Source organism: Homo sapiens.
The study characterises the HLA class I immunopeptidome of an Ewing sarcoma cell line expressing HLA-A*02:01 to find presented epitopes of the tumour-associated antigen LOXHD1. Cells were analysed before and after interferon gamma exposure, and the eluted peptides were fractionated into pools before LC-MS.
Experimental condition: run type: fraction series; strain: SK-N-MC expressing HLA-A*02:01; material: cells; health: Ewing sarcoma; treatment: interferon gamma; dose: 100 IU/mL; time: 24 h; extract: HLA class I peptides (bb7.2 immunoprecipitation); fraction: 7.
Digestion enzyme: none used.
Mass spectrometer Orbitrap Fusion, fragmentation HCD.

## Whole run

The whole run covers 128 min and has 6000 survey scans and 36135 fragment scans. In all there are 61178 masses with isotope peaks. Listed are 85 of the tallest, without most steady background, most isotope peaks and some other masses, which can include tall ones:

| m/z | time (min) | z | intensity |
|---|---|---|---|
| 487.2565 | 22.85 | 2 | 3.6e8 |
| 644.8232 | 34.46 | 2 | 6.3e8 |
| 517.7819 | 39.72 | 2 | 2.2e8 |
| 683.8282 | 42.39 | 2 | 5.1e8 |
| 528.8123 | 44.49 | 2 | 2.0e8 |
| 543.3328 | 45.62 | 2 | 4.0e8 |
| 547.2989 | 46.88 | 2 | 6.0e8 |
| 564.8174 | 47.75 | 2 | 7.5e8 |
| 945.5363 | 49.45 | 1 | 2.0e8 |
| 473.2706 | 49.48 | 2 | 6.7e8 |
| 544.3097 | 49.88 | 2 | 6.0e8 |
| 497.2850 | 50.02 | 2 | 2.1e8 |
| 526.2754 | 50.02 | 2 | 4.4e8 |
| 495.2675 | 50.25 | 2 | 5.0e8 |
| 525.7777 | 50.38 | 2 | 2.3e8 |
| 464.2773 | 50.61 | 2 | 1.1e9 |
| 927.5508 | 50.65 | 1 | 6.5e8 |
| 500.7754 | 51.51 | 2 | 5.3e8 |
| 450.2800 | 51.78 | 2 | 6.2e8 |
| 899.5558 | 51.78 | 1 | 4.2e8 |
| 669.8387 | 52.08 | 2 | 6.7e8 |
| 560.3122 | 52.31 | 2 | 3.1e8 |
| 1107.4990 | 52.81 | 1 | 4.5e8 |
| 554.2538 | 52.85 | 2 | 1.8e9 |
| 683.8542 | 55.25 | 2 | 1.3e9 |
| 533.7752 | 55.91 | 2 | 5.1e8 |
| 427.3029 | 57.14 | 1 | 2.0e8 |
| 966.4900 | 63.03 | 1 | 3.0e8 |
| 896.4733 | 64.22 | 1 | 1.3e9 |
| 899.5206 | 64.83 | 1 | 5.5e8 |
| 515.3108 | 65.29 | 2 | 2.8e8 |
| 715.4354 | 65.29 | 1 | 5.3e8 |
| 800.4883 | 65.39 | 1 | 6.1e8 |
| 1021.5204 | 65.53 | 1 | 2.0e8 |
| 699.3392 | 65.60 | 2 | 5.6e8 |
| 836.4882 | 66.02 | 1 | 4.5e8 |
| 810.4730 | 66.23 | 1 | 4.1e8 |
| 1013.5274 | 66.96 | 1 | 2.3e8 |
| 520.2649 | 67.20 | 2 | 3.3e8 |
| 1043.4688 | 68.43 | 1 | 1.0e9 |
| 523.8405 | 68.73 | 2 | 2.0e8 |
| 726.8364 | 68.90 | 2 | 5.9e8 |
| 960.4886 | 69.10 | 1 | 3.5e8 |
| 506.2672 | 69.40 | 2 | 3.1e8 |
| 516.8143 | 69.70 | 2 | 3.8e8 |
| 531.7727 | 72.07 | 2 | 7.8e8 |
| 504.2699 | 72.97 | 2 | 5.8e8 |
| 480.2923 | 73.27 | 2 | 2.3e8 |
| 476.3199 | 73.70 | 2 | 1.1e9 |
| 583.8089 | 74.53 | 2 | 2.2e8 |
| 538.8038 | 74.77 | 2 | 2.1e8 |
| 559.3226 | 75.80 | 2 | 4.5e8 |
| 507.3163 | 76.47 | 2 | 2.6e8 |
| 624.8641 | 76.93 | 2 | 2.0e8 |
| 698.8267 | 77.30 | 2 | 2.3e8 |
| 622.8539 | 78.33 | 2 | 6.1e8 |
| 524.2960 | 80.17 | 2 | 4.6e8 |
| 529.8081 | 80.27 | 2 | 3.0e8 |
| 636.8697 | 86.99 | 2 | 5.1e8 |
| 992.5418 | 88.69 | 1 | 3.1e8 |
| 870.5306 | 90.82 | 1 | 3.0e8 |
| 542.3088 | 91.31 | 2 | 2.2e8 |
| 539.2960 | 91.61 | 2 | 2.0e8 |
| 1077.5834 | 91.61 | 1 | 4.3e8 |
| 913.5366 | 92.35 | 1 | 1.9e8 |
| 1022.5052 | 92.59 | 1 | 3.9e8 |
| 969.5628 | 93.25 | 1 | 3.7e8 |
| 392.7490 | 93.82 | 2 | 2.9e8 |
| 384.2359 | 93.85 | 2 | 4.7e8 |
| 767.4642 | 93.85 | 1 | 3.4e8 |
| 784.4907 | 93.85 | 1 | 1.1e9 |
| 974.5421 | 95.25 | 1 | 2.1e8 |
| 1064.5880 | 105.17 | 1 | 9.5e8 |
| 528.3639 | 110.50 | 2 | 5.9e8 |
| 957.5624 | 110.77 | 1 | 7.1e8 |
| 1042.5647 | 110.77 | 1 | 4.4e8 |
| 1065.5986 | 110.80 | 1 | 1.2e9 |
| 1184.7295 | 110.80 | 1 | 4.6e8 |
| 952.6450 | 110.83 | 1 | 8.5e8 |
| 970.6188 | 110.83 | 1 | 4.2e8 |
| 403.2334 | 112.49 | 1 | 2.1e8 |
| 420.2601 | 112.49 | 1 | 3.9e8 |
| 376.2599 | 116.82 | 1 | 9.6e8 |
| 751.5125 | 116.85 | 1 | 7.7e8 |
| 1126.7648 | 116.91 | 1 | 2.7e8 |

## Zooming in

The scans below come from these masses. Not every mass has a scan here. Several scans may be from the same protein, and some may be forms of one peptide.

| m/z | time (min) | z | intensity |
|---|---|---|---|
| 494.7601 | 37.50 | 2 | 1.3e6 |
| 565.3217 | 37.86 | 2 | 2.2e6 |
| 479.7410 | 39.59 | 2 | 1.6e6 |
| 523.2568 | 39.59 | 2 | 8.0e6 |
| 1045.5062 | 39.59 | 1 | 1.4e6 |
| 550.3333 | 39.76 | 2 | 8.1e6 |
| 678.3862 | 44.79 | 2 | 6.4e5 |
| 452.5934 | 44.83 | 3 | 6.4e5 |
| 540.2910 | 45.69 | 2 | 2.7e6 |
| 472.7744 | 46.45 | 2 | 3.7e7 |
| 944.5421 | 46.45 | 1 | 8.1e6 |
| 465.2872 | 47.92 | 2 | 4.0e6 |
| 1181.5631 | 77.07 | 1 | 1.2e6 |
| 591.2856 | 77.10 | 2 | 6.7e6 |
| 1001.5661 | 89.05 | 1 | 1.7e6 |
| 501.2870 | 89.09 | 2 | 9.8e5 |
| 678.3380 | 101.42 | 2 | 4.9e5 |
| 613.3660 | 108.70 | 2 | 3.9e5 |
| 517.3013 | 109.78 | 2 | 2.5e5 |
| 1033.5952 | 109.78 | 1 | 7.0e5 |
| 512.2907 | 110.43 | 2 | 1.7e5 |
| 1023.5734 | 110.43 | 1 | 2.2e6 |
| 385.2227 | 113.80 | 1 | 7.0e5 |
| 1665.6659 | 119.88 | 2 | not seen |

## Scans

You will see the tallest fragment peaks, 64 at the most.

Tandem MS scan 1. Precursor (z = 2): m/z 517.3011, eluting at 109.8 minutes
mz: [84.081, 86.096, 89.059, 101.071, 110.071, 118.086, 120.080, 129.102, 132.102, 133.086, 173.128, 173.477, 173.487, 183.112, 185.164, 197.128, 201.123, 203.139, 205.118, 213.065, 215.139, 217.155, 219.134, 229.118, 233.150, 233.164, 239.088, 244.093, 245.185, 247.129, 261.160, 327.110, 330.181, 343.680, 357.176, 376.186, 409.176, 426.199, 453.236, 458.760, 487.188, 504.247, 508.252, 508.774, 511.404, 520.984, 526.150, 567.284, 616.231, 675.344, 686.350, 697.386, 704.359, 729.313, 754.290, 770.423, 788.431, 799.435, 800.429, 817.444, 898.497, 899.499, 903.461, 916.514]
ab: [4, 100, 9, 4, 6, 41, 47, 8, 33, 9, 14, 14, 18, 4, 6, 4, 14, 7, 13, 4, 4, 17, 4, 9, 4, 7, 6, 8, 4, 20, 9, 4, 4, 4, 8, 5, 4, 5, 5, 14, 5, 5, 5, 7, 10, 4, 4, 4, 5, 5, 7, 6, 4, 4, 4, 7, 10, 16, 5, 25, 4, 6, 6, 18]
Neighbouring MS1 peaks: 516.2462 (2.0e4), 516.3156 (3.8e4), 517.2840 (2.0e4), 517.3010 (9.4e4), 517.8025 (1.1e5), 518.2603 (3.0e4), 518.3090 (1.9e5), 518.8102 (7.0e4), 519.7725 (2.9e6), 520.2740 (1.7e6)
Peaks accounted for: y1 +V 118.09, y2 +V 217.16, b2 +FL 261.16, b3 +D 376.19, b4 +Q 504.25, b6 +LS 704.36, b7 +L 817.44, b8 +V 916.51, b6-H2O 686.35, b7-H2O 799.44, b8-H2O 898.50, a2 233.16, internal LS-CO 173.13, internal LS-H2O 183.11, internal LS 201.12, internal LD 229.12, internal DQ 244.09, internal LDQ 357.18, immonium L/I 86.10, immonium Q 101.07, immonium F 120.08
Plausible peptides:
* FLDQLSLVV - strong
Protein: EKC/KEOPS complex subunit LAGE3 (LAGE3, Q14657)

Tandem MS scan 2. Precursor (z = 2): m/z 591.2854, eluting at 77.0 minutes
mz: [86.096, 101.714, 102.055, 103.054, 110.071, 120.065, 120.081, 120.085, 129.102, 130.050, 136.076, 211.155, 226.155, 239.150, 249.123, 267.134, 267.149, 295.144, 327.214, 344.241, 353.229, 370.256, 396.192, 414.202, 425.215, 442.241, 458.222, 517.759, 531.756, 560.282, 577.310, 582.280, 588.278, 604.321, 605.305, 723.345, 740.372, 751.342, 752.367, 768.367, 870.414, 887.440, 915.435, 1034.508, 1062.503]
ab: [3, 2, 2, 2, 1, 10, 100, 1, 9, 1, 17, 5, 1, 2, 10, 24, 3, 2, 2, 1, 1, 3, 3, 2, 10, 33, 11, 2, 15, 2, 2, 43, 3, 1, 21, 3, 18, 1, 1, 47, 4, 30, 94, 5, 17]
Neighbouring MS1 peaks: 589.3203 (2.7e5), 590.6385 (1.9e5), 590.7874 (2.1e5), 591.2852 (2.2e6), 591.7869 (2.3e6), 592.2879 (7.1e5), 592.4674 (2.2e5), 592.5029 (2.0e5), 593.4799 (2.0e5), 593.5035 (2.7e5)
Peaks accounted for: y1 +T 120.07, y2 +F 267.13, y3 +F 414.20, b3 +RVA 327.21, b4 +D 442.24, b5 +Y 605.31, b6 +Y 768.37, b7 +F 915.44, b7++ 458.22, b8 +F 1062.50, b8++ 531.76, y1-H2O 102.06, y2-H2O 249.12, y3-H2O 396.19, b2-NH3 239.15, b4-NH3 425.22, b5-NH3 588.28, b6-NH3 751.34, a5 577.31, a6 740.37, a7 887.44, a8 1034.51, precursor-H2O++ 582.28, internal FF-CO 267.15, internal FF 295.14, immonium F 120.08, immonium Y 136.08
Plausible peptides:
* RVADYYFFT - very strong
Protein: Lathosterol oxidase (SC5D, O75845)

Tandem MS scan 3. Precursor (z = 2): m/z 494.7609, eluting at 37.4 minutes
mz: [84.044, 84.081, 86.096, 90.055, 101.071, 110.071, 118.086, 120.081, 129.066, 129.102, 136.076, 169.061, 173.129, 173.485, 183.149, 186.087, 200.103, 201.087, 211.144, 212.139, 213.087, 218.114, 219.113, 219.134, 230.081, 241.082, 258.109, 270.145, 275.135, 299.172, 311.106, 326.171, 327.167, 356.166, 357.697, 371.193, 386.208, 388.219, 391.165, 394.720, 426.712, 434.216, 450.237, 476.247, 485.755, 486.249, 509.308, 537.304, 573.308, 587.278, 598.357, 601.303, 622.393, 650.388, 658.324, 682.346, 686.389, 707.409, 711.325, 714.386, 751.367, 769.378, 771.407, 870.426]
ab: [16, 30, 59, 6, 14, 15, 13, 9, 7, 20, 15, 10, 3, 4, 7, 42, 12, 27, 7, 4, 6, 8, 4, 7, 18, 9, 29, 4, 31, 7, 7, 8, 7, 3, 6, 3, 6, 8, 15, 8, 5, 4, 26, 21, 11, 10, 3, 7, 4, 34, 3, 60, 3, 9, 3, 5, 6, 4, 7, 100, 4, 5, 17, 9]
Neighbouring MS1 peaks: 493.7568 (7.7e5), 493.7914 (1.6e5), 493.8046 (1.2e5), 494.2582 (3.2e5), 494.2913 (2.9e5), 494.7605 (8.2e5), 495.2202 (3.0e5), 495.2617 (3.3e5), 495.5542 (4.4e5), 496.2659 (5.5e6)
Peaks accounted for: y1 +A 90.06, y2 +Q 218.11, y3 +G 275.14, y4 +I 388.22, y6 +PL 598.36, b3 +KM(+15.99)D 391.17, b5 +PL 601.30, b6 +I 714.39, b6++ 357.70, b7 +G 771.41, b7++ 386.21, b8++ +Q 450.24, y2-H2O 200.10, y2-NH3 201.09, y3-NH3 258.11, y4-NH3 371.19, b2-CH4SO 212.14, b3-CH4SO 327.17, b5-CH4SO 537.30, b6-CH4SO 650.39, b7-CH4SO 707.41, a5 573.31, a6 686.39, precursor-H2O++ 485.76, precursor-NH3++ 486.25, internal PL-CO 183.15, internal GQ 186.09, internal PL 211.14, internal DP 213.09, internal IGQ 299.17, internal DPL 326.17, internal PLIGQ 509.31, immonium Q-NH3 84.04, immonium K-NH3 84.08, immonium L/I 86.10, immonium Q 101.07
Plausible peptides:
* KM(+15.99)DPLIGQA - very strong
Protein: Protein BTG1 (BTG1, P62324)

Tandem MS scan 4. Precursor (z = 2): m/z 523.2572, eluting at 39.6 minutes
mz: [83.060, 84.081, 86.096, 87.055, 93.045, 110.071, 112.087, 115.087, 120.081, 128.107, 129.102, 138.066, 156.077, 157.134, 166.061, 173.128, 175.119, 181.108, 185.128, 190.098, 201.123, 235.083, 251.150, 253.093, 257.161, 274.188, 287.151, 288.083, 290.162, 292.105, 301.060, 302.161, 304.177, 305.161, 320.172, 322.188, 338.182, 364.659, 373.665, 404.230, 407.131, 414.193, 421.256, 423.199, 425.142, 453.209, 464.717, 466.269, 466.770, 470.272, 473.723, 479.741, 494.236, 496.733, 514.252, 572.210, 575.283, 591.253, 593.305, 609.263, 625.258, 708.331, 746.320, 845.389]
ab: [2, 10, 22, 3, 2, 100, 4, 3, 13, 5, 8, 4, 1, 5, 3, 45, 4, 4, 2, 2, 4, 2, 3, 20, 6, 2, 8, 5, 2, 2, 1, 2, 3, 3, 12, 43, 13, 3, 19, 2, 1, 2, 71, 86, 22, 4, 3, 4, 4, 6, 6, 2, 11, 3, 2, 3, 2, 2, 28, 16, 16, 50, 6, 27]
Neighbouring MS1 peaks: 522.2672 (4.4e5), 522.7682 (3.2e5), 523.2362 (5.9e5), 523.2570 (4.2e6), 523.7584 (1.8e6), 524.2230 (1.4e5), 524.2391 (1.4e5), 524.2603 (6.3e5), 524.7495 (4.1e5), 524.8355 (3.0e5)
Peaks accounted for: y2 +RV 274.19, y3 +F 421.26, y5 +GD 593.31, y6 +D 708.33, y7 +H 845.39, y7++ 423.20, y8++ +I 479.74, b2 +SI 201.12, b3 +H 338.18, b4 +D 453.21, b6 +GD 625.26, b8++ +FR 464.72, y2-NH3 257.16, y3-NH3 404.23, y7-H2O++ 414.19, b3-H2O 320.17, a2 173.13, precursor-H2O++ 514.25, internal IH 251.15, internal HD 253.09, internal DGD 288.08, internal FR 304.18, internal HDGD 425.14, immonium L/I 86.10, immonium H 110.07, immonium R-NH3 112.09, immonium F 120.08
Plausible peptides:
* SIHDGDFRV - very strong
Protein: Lathosterol oxidase (SC5D, O75845)

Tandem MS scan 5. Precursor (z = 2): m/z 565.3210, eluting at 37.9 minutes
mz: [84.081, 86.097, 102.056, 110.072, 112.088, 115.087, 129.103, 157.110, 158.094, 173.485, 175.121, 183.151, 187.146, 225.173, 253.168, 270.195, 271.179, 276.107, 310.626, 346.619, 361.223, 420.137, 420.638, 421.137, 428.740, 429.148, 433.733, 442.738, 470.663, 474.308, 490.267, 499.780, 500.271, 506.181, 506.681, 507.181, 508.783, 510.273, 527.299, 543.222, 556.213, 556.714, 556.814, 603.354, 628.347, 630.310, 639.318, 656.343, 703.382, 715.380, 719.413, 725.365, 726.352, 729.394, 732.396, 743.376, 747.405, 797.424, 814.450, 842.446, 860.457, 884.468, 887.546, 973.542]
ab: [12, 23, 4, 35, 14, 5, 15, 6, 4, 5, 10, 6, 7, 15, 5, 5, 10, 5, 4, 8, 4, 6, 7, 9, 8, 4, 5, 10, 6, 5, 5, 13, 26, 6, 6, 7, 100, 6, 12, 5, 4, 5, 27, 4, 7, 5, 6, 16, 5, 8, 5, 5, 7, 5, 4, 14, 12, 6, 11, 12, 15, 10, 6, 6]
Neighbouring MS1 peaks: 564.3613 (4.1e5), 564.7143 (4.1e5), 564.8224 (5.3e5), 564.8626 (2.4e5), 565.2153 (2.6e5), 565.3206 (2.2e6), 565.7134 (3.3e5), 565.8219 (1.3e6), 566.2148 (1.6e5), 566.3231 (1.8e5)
Peaks accounted for: y4 474.31, y5 +E 603.35, y6 +E 732.40, y7 +Q 860.46, y8 +L 973.54, b2 +RL 270.20, b4 +QE 527.30, b5 +E 656.34, b6 +S 743.38, b7 +V 842.45, b8++ +R 499.78, y2-NH3 271.18, b2-NH3 253.17, b4-NH3 510.27, b5-NH3 639.32, b6-H2O 725.37, b6-NH3 726.35, a5 628.35, a6 715.38, a7 814.45, precursor-NH3++ 556.81, immonium L/I 86.10, immonium E 102.06, immonium R-NH3 112.09
Plausible peptides:
* RLQEESVRL - very strong
Protein: Polypeptide N-acetylgalactosaminyltransferase 12 (GALNT12, Q8IXK2)

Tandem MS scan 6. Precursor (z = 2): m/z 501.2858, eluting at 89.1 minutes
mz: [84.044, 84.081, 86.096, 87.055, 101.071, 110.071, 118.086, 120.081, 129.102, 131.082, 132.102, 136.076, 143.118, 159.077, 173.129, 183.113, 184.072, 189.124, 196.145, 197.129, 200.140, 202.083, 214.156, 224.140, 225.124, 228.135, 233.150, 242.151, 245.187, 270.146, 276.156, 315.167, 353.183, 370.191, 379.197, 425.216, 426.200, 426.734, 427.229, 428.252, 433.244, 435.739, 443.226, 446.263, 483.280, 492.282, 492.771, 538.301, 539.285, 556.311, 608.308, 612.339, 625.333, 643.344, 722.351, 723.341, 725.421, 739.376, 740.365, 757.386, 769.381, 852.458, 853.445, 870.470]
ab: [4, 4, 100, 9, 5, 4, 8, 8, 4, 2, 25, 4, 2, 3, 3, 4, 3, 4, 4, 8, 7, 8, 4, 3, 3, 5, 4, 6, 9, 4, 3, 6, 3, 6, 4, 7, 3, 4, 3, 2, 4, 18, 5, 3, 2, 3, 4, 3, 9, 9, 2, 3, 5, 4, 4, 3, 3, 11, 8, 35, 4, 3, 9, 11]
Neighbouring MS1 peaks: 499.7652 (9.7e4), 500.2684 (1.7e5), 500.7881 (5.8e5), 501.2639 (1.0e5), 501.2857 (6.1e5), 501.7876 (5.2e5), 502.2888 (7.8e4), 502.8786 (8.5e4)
Peaks accounted for: y1 +L 132.10, y2 +L 245.19, y4 +SN 446.26, b2 +QL 242.15, b4 +SN 443.23, b5 +L 556.31, b6 +S 643.34, b7 +N 757.39, b8 +L 870.47, y4-H2O 428.25, b2-H2O 224.14, b2-NH3 225.12, b4-H2O 425.22, b4-NH3 426.20, b5-H2O 538.30, b5-NH3 539.29, b6-H2O 625.33, b7-H2O 739.38, b7-NH3 740.37, b8-H2O 852.46, b8-NH3 853.45, a1 101.07, a2 214.16, precursor-H2O++ 492.28, precursor-NH3++ 492.77, internal SN-H2O 184.07, internal NL-CO 200.14, internal SN 202.08, internal NL 228.14, internal LSN 315.17, immonium Q-NH3 84.04, immonium L/I 86.10, immonium N 87.06
Plausible peptides:
* QLSNLSNLL - very strong
Protein: Transmembrane protein 237 (TMEM237, Q96Q45)

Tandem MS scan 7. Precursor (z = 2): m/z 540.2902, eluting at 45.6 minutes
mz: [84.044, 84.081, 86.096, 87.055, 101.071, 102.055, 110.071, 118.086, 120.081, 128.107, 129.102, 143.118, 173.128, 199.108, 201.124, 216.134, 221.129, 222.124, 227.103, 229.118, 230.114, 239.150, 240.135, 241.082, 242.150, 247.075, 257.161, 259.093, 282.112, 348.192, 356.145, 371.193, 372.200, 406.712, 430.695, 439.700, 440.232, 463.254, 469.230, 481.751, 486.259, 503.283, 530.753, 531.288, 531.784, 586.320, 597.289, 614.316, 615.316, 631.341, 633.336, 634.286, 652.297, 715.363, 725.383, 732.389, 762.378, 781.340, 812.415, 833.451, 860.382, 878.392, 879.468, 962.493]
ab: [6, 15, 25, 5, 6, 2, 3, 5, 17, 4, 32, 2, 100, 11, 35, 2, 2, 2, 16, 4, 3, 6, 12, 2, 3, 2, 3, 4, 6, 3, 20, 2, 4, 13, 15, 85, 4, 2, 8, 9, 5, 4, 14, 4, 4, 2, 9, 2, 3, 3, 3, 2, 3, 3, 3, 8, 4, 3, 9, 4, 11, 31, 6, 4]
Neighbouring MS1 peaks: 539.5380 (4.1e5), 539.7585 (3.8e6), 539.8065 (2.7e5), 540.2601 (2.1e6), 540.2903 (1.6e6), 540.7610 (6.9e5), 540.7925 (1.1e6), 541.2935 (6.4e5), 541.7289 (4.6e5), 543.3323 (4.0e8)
Peaks accounted for: y1 +V 118.09, y4 +KQE 503.28, y5 +Q 631.34, y6 +T 732.39, y7++ +F 440.23, b2 +SL 201.12, b3 +F 348.19, b7 833.45, b8 +E 962.49, b8++ 481.75, y2-H2O 229.12, y4-NH3 486.26, y5-NH3 614.32, y6-NH3 715.36, a2 173.13, precursor-H2O++ 531.29, immonium E-H2O 84.04, immonium K-NH3 84.08, immonium L/I 86.10, immonium Q 101.07, immonium E 102.06, immonium F 120.08
Plausible peptides:
* SLFTQKQEV - very strong
Protein: Zinc finger protein 765 (ZNF765, Q7L2R6)

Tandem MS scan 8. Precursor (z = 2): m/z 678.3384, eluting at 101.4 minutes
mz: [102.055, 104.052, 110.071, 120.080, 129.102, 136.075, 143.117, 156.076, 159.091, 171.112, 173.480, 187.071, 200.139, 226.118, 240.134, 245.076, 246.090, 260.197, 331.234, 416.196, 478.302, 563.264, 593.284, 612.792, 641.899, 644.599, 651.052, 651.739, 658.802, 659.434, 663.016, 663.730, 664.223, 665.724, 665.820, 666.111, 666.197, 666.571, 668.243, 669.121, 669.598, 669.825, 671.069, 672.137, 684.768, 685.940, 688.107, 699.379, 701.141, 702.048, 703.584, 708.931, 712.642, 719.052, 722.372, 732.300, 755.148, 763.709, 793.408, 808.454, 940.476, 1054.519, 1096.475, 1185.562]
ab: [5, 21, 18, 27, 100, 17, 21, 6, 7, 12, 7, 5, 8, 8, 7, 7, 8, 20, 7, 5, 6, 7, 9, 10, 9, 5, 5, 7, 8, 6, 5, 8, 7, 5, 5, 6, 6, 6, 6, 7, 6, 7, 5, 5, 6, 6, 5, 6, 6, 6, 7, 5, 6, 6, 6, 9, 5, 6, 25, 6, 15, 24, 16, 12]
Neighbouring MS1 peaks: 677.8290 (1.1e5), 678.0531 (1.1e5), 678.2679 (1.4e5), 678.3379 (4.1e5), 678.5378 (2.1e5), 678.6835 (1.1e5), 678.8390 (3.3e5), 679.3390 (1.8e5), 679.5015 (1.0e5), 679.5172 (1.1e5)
Peaks accounted for: y2 +KL 260.20, y3 +A 331.23, y4 +F 478.30, y6 +DE 722.37, y7 +A 793.41, y8 +F 940.48, y9 +N 1054.52, y10 +M 1185.56, y10++ 593.28, b2 +GL 171.11, b4 +MN 416.20, b5 +F 563.26, b10 1096.48, b11++ +K 612.79, b7-NH3 732.30, a2 143.12, precursor-NH3++ 669.83, immonium E 102.06, immonium M 104.05, immonium F 120.08
Plausible peptides:
* GLMNFADEFAKL - very strong
Protein: CBY1-interacting BAR domain-containing protein 1 (CIBAR1, A1XBS5)

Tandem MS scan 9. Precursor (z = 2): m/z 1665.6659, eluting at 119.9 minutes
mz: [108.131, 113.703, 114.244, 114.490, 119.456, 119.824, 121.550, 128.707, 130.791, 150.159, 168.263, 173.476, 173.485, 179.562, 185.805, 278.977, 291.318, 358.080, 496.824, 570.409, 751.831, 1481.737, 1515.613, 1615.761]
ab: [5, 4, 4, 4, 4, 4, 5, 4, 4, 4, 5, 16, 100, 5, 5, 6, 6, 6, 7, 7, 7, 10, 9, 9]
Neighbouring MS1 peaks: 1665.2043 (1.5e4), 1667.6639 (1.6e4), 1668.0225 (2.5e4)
Peaks accounted for: no ion series assigned
Plausible peptides: none found

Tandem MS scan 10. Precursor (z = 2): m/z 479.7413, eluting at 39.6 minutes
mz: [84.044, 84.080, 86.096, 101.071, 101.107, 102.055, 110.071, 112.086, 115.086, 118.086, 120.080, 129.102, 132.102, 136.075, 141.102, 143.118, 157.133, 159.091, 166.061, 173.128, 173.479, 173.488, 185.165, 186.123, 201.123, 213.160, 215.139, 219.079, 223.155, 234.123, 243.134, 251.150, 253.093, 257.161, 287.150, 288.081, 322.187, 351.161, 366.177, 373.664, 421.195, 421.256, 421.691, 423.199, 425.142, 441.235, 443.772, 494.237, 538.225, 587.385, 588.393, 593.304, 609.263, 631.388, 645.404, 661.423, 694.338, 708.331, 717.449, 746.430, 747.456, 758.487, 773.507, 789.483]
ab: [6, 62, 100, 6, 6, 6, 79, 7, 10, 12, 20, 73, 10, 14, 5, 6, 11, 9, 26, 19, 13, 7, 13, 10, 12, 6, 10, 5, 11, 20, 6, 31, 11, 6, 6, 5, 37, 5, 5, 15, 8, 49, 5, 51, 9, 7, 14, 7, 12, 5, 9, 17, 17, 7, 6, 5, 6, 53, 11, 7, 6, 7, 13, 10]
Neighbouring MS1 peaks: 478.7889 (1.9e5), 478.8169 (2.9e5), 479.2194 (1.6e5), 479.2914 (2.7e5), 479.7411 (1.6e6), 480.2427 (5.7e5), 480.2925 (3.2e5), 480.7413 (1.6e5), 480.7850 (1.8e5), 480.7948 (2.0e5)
Relative to scan 4, the neutral mass is about 87.03 Da lighter. The peaks in common include that scan's y3, y5 and y6. Moved by the same mass: scan 4's b3 to 251.15 (b2 here), b4 to 366.18 (b3 here), b6 to 538.23 (b5 here).
Peaks accounted for: y1 +V 118.09, y3 +FR 421.26, y5 +GD 593.30, y6 +D 708.33, b2 +IH 251.15, b3 +D 366.18, b4 +G 423.20, b5 +D 538.23, y2-NH3 257.16, a2 223.16, internal HD 253.09, internal DGD 288.08, internal HDGD 425.14, immonium L/I 86.10, immonium H 110.07, immonium R-NH3 112.09, immonium F 120.08
Plausible peptides:
* IHDGDFRV - moderate
Protein: Lathosterol oxidase (SC5D, O75845), if the peptide is right

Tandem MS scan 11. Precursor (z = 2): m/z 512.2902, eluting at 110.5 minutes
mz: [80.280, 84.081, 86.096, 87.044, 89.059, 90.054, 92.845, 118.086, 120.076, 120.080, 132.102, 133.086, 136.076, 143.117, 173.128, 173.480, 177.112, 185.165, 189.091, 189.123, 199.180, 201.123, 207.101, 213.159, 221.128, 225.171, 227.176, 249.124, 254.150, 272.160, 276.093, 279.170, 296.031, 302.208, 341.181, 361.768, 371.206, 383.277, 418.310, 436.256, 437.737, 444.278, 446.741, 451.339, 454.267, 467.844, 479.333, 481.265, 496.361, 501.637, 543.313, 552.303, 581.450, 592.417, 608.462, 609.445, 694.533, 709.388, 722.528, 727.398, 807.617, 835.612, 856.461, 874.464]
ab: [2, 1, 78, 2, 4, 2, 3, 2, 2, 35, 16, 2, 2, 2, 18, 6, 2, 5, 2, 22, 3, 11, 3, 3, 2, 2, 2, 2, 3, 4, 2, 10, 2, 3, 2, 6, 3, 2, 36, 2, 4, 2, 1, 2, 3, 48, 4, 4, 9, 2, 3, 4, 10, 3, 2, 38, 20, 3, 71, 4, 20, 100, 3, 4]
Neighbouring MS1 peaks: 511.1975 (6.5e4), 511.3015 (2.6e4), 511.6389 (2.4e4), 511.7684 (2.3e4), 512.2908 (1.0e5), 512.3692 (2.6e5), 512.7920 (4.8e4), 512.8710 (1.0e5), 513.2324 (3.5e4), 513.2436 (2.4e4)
Peaks accounted for: y1 +L 132.10, y2 +F 279.17, y4 +TT 481.27, y5 +A 552.30, b2 +SL 201.12, b3 +A 272.16, b6 +SLA 543.31, b3-H2O 254.15, b4-H2O 341.18, b5-H2O 454.27, b8-H2O 727.40, b9-H2O 874.46, a2 173.13, immonium L/I 86.10, immonium F 120.08
Plausible peptides:
* SLASLATTFL - very strong
Protein: Mitochondrial nucleoid-associated protein 1 (MTNAP1, Q9BSJ5)

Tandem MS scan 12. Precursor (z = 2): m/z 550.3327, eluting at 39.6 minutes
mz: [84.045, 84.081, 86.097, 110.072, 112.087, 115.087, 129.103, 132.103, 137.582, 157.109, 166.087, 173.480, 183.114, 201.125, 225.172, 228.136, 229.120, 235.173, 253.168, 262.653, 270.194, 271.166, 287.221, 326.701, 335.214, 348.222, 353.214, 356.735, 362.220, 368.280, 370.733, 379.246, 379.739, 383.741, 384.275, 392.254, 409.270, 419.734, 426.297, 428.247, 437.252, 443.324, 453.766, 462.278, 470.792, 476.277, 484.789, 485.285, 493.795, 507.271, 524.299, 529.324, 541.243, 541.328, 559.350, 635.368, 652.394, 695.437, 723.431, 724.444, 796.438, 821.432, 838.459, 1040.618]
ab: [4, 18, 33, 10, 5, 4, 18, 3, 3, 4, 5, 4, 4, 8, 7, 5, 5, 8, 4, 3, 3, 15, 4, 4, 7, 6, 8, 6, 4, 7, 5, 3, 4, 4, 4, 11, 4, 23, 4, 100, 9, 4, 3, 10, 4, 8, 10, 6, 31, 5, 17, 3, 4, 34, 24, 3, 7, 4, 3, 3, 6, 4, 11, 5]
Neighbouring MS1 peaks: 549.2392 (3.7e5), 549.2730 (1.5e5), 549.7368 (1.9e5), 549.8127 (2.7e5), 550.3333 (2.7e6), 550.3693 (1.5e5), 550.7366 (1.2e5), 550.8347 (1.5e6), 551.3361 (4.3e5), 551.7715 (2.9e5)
Peaks accounted for: y1 +L 132.10, y5 559.35, b2 +RL 270.19, b3 +R 426.30, b4 +D 541.33, b4++ 271.17, b5++ +K 335.21, b6++ +A 370.73, b7++ +D 428.25, b8++ +L 484.79, b2-NH3 253.17, b3-NH3 409.27, b4-NH3 524.30, b4-NH3++ 262.65, b5-NH3 652.39, b5-NH3++ 326.70, b6-NH3 723.43, b6-NH3++ 362.22, b7-NH3 838.46, b7-NH3++ 419.73, b8-NH3++ 476.28, internal DL-CO 201.13, internal DL 229.12, immonium K-NH3 84.08, immonium L/I 86.10, immonium R-NH3 112.09
Plausible peptides:
* RLRDKADLL - very strong
Protein: CBY1-interacting BAR domain-containing protein 1 (CIBAR1, A1XBS5)

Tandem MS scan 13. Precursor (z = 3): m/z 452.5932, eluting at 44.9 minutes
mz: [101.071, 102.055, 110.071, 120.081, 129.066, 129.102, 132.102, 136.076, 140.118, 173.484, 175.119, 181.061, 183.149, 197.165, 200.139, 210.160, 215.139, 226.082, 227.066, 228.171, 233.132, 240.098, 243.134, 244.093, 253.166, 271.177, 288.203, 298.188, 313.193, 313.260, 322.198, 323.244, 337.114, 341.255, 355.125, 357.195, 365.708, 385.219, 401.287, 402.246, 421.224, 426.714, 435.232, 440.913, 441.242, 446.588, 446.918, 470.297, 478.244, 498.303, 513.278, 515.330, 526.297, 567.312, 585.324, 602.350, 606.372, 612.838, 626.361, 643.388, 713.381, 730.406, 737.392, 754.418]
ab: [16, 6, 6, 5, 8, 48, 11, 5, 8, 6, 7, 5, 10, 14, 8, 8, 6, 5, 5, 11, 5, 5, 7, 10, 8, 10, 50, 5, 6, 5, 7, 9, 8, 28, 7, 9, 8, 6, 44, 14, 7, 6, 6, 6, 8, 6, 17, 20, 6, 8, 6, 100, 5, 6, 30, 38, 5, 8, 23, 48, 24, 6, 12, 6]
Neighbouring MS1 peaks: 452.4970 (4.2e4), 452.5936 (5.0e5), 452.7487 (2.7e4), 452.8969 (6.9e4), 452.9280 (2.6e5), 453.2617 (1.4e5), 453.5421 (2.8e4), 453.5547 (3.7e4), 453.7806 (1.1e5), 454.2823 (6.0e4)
Peaks accounted for: y1 +L 132.10, y2 +R 288.20, y3 +I 401.29, y4 +N 515.33, y5 +Q 643.39, y5++ 322.20, b2 +KV 228.17, b3 +L 341.26, b4 +E 470.30, b5 +D 585.32, b6 +Q 713.38, b6++ 357.20, b7++ +Q 421.22, b8++ +N 478.24, b10++ +IR 612.84, y2-NH3 271.18, y4-NH3 498.30, y5-NH3 626.36, y6-NH3 754.42, y7-NH3++ 435.23, b2-H2O 210.16, b3-H2O 323.24, b5-H2O 567.31, a3 313.26, precursor-H2O+++ 446.59, precursor-NH3+++ 446.92, internal LE-CO 215.14, internal LE 243.13, internal DQ 244.09, immonium Q 101.07, immonium E 102.06
Plausible peptides:
* KVLEDQQNIRL - very strong
Protein: F-box only protein 32 (FBXO32, Q969P5)

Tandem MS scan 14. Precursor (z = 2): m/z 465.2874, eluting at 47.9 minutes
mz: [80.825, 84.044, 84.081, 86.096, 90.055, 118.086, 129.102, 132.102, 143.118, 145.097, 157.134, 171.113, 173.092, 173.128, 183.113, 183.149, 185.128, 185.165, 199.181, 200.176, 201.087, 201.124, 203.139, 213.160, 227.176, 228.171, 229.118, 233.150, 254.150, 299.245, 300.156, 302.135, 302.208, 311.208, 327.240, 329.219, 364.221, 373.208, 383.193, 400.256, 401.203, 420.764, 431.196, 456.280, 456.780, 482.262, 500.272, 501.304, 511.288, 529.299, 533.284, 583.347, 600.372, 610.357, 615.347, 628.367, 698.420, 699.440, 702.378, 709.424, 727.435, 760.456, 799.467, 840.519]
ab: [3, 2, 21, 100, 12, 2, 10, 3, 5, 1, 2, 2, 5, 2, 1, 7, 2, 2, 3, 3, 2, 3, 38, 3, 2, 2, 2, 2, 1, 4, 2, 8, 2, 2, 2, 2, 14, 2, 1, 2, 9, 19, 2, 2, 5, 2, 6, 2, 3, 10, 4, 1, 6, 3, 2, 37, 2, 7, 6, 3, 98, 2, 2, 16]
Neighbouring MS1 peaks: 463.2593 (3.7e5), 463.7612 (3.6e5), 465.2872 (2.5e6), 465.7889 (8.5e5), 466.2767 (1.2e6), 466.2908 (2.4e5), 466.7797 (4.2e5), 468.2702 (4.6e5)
Peaks accounted for: y1 +A 90.06, y2 +L 203.14, y3 +V 302.21, b2 +KV 228.17, b3 +T 329.22, b4 +A 400.26, b5 +E 529.30, b6 +V 628.37, b7 +V 727.44, b7++ 364.22, b8 +L 840.52, b8++ 420.76, y2-H2O 185.13, y6-H2O 583.35, b3-H2O 311.21, b5-H2O 511.29, b6-H2O 610.36, b7-H2O 709.42, a2 200.18, a5 501.30, a6 600.37, a7 699.44, precursor-H2O++ 456.28, internal TA-CO 145.10, internal TA 173.09, internal VT-CO 173.13, internal VT-H2O 183.11, internal VL-CO 185.17, internal AE 201.09, internal VT 201.12, internal VL 213.16, internal EV 229.12, internal AEV 300.16, internal TAE 302.14, internal VTAE 401.20, immonium E-H2O 84.04, immonium K-NH3 84.08, immonium L/I 86.10
Plausible peptides:
* KVTAEVVLA - very strong
Protein: Dolichyl-diphosphooligosaccharide--protein glycosyltransferase subunit 1 (RPN1, P04843)

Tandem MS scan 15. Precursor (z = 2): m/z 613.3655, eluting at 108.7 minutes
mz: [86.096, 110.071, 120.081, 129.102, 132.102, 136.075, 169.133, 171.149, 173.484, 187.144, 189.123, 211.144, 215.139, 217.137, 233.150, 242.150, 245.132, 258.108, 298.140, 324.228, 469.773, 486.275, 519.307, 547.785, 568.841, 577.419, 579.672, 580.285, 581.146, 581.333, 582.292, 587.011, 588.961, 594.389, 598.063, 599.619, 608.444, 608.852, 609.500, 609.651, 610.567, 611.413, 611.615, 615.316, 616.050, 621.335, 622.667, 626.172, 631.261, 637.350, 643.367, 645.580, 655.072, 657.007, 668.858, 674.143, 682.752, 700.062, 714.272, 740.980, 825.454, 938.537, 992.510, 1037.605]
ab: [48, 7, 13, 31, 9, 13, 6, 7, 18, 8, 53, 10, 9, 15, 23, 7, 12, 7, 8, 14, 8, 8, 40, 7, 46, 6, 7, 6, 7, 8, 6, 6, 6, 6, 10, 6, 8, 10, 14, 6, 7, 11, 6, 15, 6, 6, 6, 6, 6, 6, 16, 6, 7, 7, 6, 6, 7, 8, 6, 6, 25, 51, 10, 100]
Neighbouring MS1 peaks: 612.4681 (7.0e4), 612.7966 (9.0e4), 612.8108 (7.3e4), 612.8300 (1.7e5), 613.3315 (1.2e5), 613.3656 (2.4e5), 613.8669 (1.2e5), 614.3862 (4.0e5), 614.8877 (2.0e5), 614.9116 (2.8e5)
Peaks accounted for: y2 +VA 189.12, y6 611.41, b2 +LM 245.13, b4 +LQ 486.28, b5 +E 615.32, b7 +PL 825.45, b8 +L 938.54, b9 +V 1037.61, a2 217.14, internal PLL 324.23, immonium L/I 86.10
Plausible peptides:
* LMLQEPLLVVA - very strong
Protein: Dolichyl-diphosphooligosaccharide--protein glycosyltransferase subunit 1 (RPN1, P04843)

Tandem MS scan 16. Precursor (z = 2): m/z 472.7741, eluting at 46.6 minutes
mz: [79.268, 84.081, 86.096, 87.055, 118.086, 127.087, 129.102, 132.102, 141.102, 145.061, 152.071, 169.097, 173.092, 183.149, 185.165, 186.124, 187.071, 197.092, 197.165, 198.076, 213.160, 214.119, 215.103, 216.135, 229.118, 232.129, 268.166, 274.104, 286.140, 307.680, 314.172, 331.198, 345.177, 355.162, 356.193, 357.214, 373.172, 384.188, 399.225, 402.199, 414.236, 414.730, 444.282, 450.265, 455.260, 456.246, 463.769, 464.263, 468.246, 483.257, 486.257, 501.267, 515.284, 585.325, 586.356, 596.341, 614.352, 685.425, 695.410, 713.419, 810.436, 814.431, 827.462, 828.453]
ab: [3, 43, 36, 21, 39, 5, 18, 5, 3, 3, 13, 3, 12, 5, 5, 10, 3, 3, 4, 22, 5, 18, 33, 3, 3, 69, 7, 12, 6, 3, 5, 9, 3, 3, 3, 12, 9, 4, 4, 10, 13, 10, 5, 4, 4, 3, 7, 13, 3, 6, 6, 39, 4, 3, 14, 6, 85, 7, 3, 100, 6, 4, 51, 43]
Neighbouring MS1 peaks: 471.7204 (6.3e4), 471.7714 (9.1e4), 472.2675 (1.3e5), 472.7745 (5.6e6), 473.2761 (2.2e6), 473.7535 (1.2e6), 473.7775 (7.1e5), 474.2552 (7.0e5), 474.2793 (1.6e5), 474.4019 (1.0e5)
Peaks accounted for: y1 +V 118.09, y2 +N 232.13, y3 +V 331.20, y4 +L 444.28, b2 +KS 216.14, b4 +GE 402.20, b5 +V 501.27, b6 +L 614.35, b6++ 307.68, b7 +V 713.42, b7++ 357.21, b8 +N 827.46, b8++ 414.24, y2-H2O 214.12, y2-NH3 215.10, y3-NH3 314.17, b4-H2O 384.19, b5-H2O 483.26, b6-H2O 596.34, b7-H2O 695.41, b8-NH3 810.44, a6 586.36, a7 685.43, precursor-H2O++ 463.77, precursor-NH3++ 464.26, internal SG 145.06, internal VL-CO 185.17, internal GE 187.07, internal VL 213.16, internal EV 229.12, internal SGE 274.10, internal GEV 286.14, internal SGEV 373.17, internal GEVL 399.23, immonium K-NH3 84.08, immonium L/I 86.10, immonium N 87.06
Plausible peptides:
* KSGEVLVNV - very strong
Protein: Eukaryotic translation initiation factor 3 subunit I (EIF3I, Q13347)

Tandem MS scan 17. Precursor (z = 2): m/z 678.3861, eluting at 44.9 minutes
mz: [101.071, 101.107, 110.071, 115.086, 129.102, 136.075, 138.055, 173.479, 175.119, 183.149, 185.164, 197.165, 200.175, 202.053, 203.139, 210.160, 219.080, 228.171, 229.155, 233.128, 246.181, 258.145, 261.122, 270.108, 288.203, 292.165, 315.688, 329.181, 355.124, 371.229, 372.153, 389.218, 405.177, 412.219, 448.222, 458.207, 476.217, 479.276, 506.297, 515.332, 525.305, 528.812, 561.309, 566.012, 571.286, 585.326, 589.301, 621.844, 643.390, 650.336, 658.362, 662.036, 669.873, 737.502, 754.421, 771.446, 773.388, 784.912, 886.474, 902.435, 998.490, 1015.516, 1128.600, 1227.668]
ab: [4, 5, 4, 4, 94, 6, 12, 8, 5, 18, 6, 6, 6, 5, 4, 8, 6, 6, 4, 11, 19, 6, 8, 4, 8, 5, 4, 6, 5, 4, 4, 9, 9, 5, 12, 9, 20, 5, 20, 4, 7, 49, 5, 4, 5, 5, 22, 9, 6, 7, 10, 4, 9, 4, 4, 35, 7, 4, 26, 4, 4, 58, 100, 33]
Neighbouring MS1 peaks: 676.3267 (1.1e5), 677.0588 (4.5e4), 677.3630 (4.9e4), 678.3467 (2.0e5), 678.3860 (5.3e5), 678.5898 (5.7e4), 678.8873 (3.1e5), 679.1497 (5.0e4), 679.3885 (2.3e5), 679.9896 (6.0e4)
Same neutral mass as scan 13, at another charge and at about the same time. The peaks in common include scan 13's b2, b5, y2, y4 and y5.
Peaks accounted for: y2 +RL 288.20, y4 +NI 515.33, y5 +Q 643.39, y6 +Q 771.45, y7 +D 886.47, y8 +E 1015.52, y9 +L 1128.60, y10 +V 1227.67, b2 +KV 228.17, b5 +LED 585.33, y6-NH3 754.42, y8-NH3 998.49, b2-H2O 210.16, b7-H2O++ 412.22, a1 101.11, a2 200.18, precursor-NH3++ 669.87, internal DQQ 372.15, immonium Q 101.07
Plausible peptides:
* KVLEDQQNIRL - very strong
Protein: F-box only protein 32 (FBXO32, Q969P5)

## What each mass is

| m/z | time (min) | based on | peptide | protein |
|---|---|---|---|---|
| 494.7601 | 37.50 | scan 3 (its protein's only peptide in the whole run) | KM(+15.99)DPLIGQA | BTG1 (rests on one peptide) |
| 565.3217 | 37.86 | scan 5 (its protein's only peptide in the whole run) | RLQEESVRL | GALNT12 (rests on one peptide) |
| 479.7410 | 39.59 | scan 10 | IHDGDFRV (uncertain) | SC5D, if the peptide is right |
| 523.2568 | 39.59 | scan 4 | SIHDGDFRV | SC5D |
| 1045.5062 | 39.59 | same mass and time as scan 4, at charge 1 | SIHDGDFRV | SC5D |
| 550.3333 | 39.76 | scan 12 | RLRDKADLL | CIBAR1 |
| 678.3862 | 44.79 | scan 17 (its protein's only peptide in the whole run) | KVLEDQQNIRL | FBXO32 (rests on one peptide) |
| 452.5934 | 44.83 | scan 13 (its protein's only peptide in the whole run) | KVLEDQQNIRL | FBXO32 (rests on one peptide) |
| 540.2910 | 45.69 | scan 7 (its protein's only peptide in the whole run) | SLFTQKQEV | ZNF765 (rests on one peptide) |
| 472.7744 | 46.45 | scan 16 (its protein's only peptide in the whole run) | KSGEVLVNV | EIF3I (rests on one peptide) |
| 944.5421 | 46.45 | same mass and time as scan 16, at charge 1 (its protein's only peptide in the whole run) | KSGEVLVNV | EIF3I (rests on one peptide) |
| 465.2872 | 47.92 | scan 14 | KVTAEVVLA | RPN1 |
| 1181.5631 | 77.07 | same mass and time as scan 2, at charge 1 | RVADYYFFT | SC5D |
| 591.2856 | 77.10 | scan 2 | RVADYYFFT | SC5D |
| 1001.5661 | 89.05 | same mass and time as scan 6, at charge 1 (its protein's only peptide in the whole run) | QLSNLSNLL | TMEM237 (rests on one peptide) |
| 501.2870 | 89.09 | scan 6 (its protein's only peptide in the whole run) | QLSNLSNLL | TMEM237 (rests on one peptide) |
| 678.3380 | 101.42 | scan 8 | GLMNFADEFAKL | CIBAR1 |
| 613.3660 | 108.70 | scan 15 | LMLQEPLLVVA | RPN1 |
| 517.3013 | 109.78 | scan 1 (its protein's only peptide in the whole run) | FLDQLSLVV | LAGE3 (rests on one peptide) |
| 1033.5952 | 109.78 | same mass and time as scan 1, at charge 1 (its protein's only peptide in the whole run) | FLDQLSLVV | LAGE3 (rests on one peptide) |
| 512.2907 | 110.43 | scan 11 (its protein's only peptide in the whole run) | SLASLATTFL | MTNAP1 (rests on one peptide) |
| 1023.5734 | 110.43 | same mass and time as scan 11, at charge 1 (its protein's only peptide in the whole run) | SLASLATTFL | MTNAP1 (rests on one peptide) |
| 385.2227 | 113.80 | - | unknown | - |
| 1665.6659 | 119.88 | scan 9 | unknown | - |

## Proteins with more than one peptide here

- Scans 2 and 4: 2 peptides of Lathosterol oxidase (SC5D, O75845). These scans cover residues 6-14 and 207-215 of its 299 residues. Scan 10 may belong here too.
- Scans 8 and 12: 2 peptides of CBY1-interacting BAR domain-containing protein 1 (CIBAR1, A1XBS5). These scans cover residues 43-51 and 69-80 of its 289 residues.
- Scans 14 and 15: 2 peptides of Dolichyl-diphosphooligosaccharide--protein glycosyltransferase subunit 1 (RPN1, P04843). These scans cover residues 48-56 and 434-444 of its 607 residues.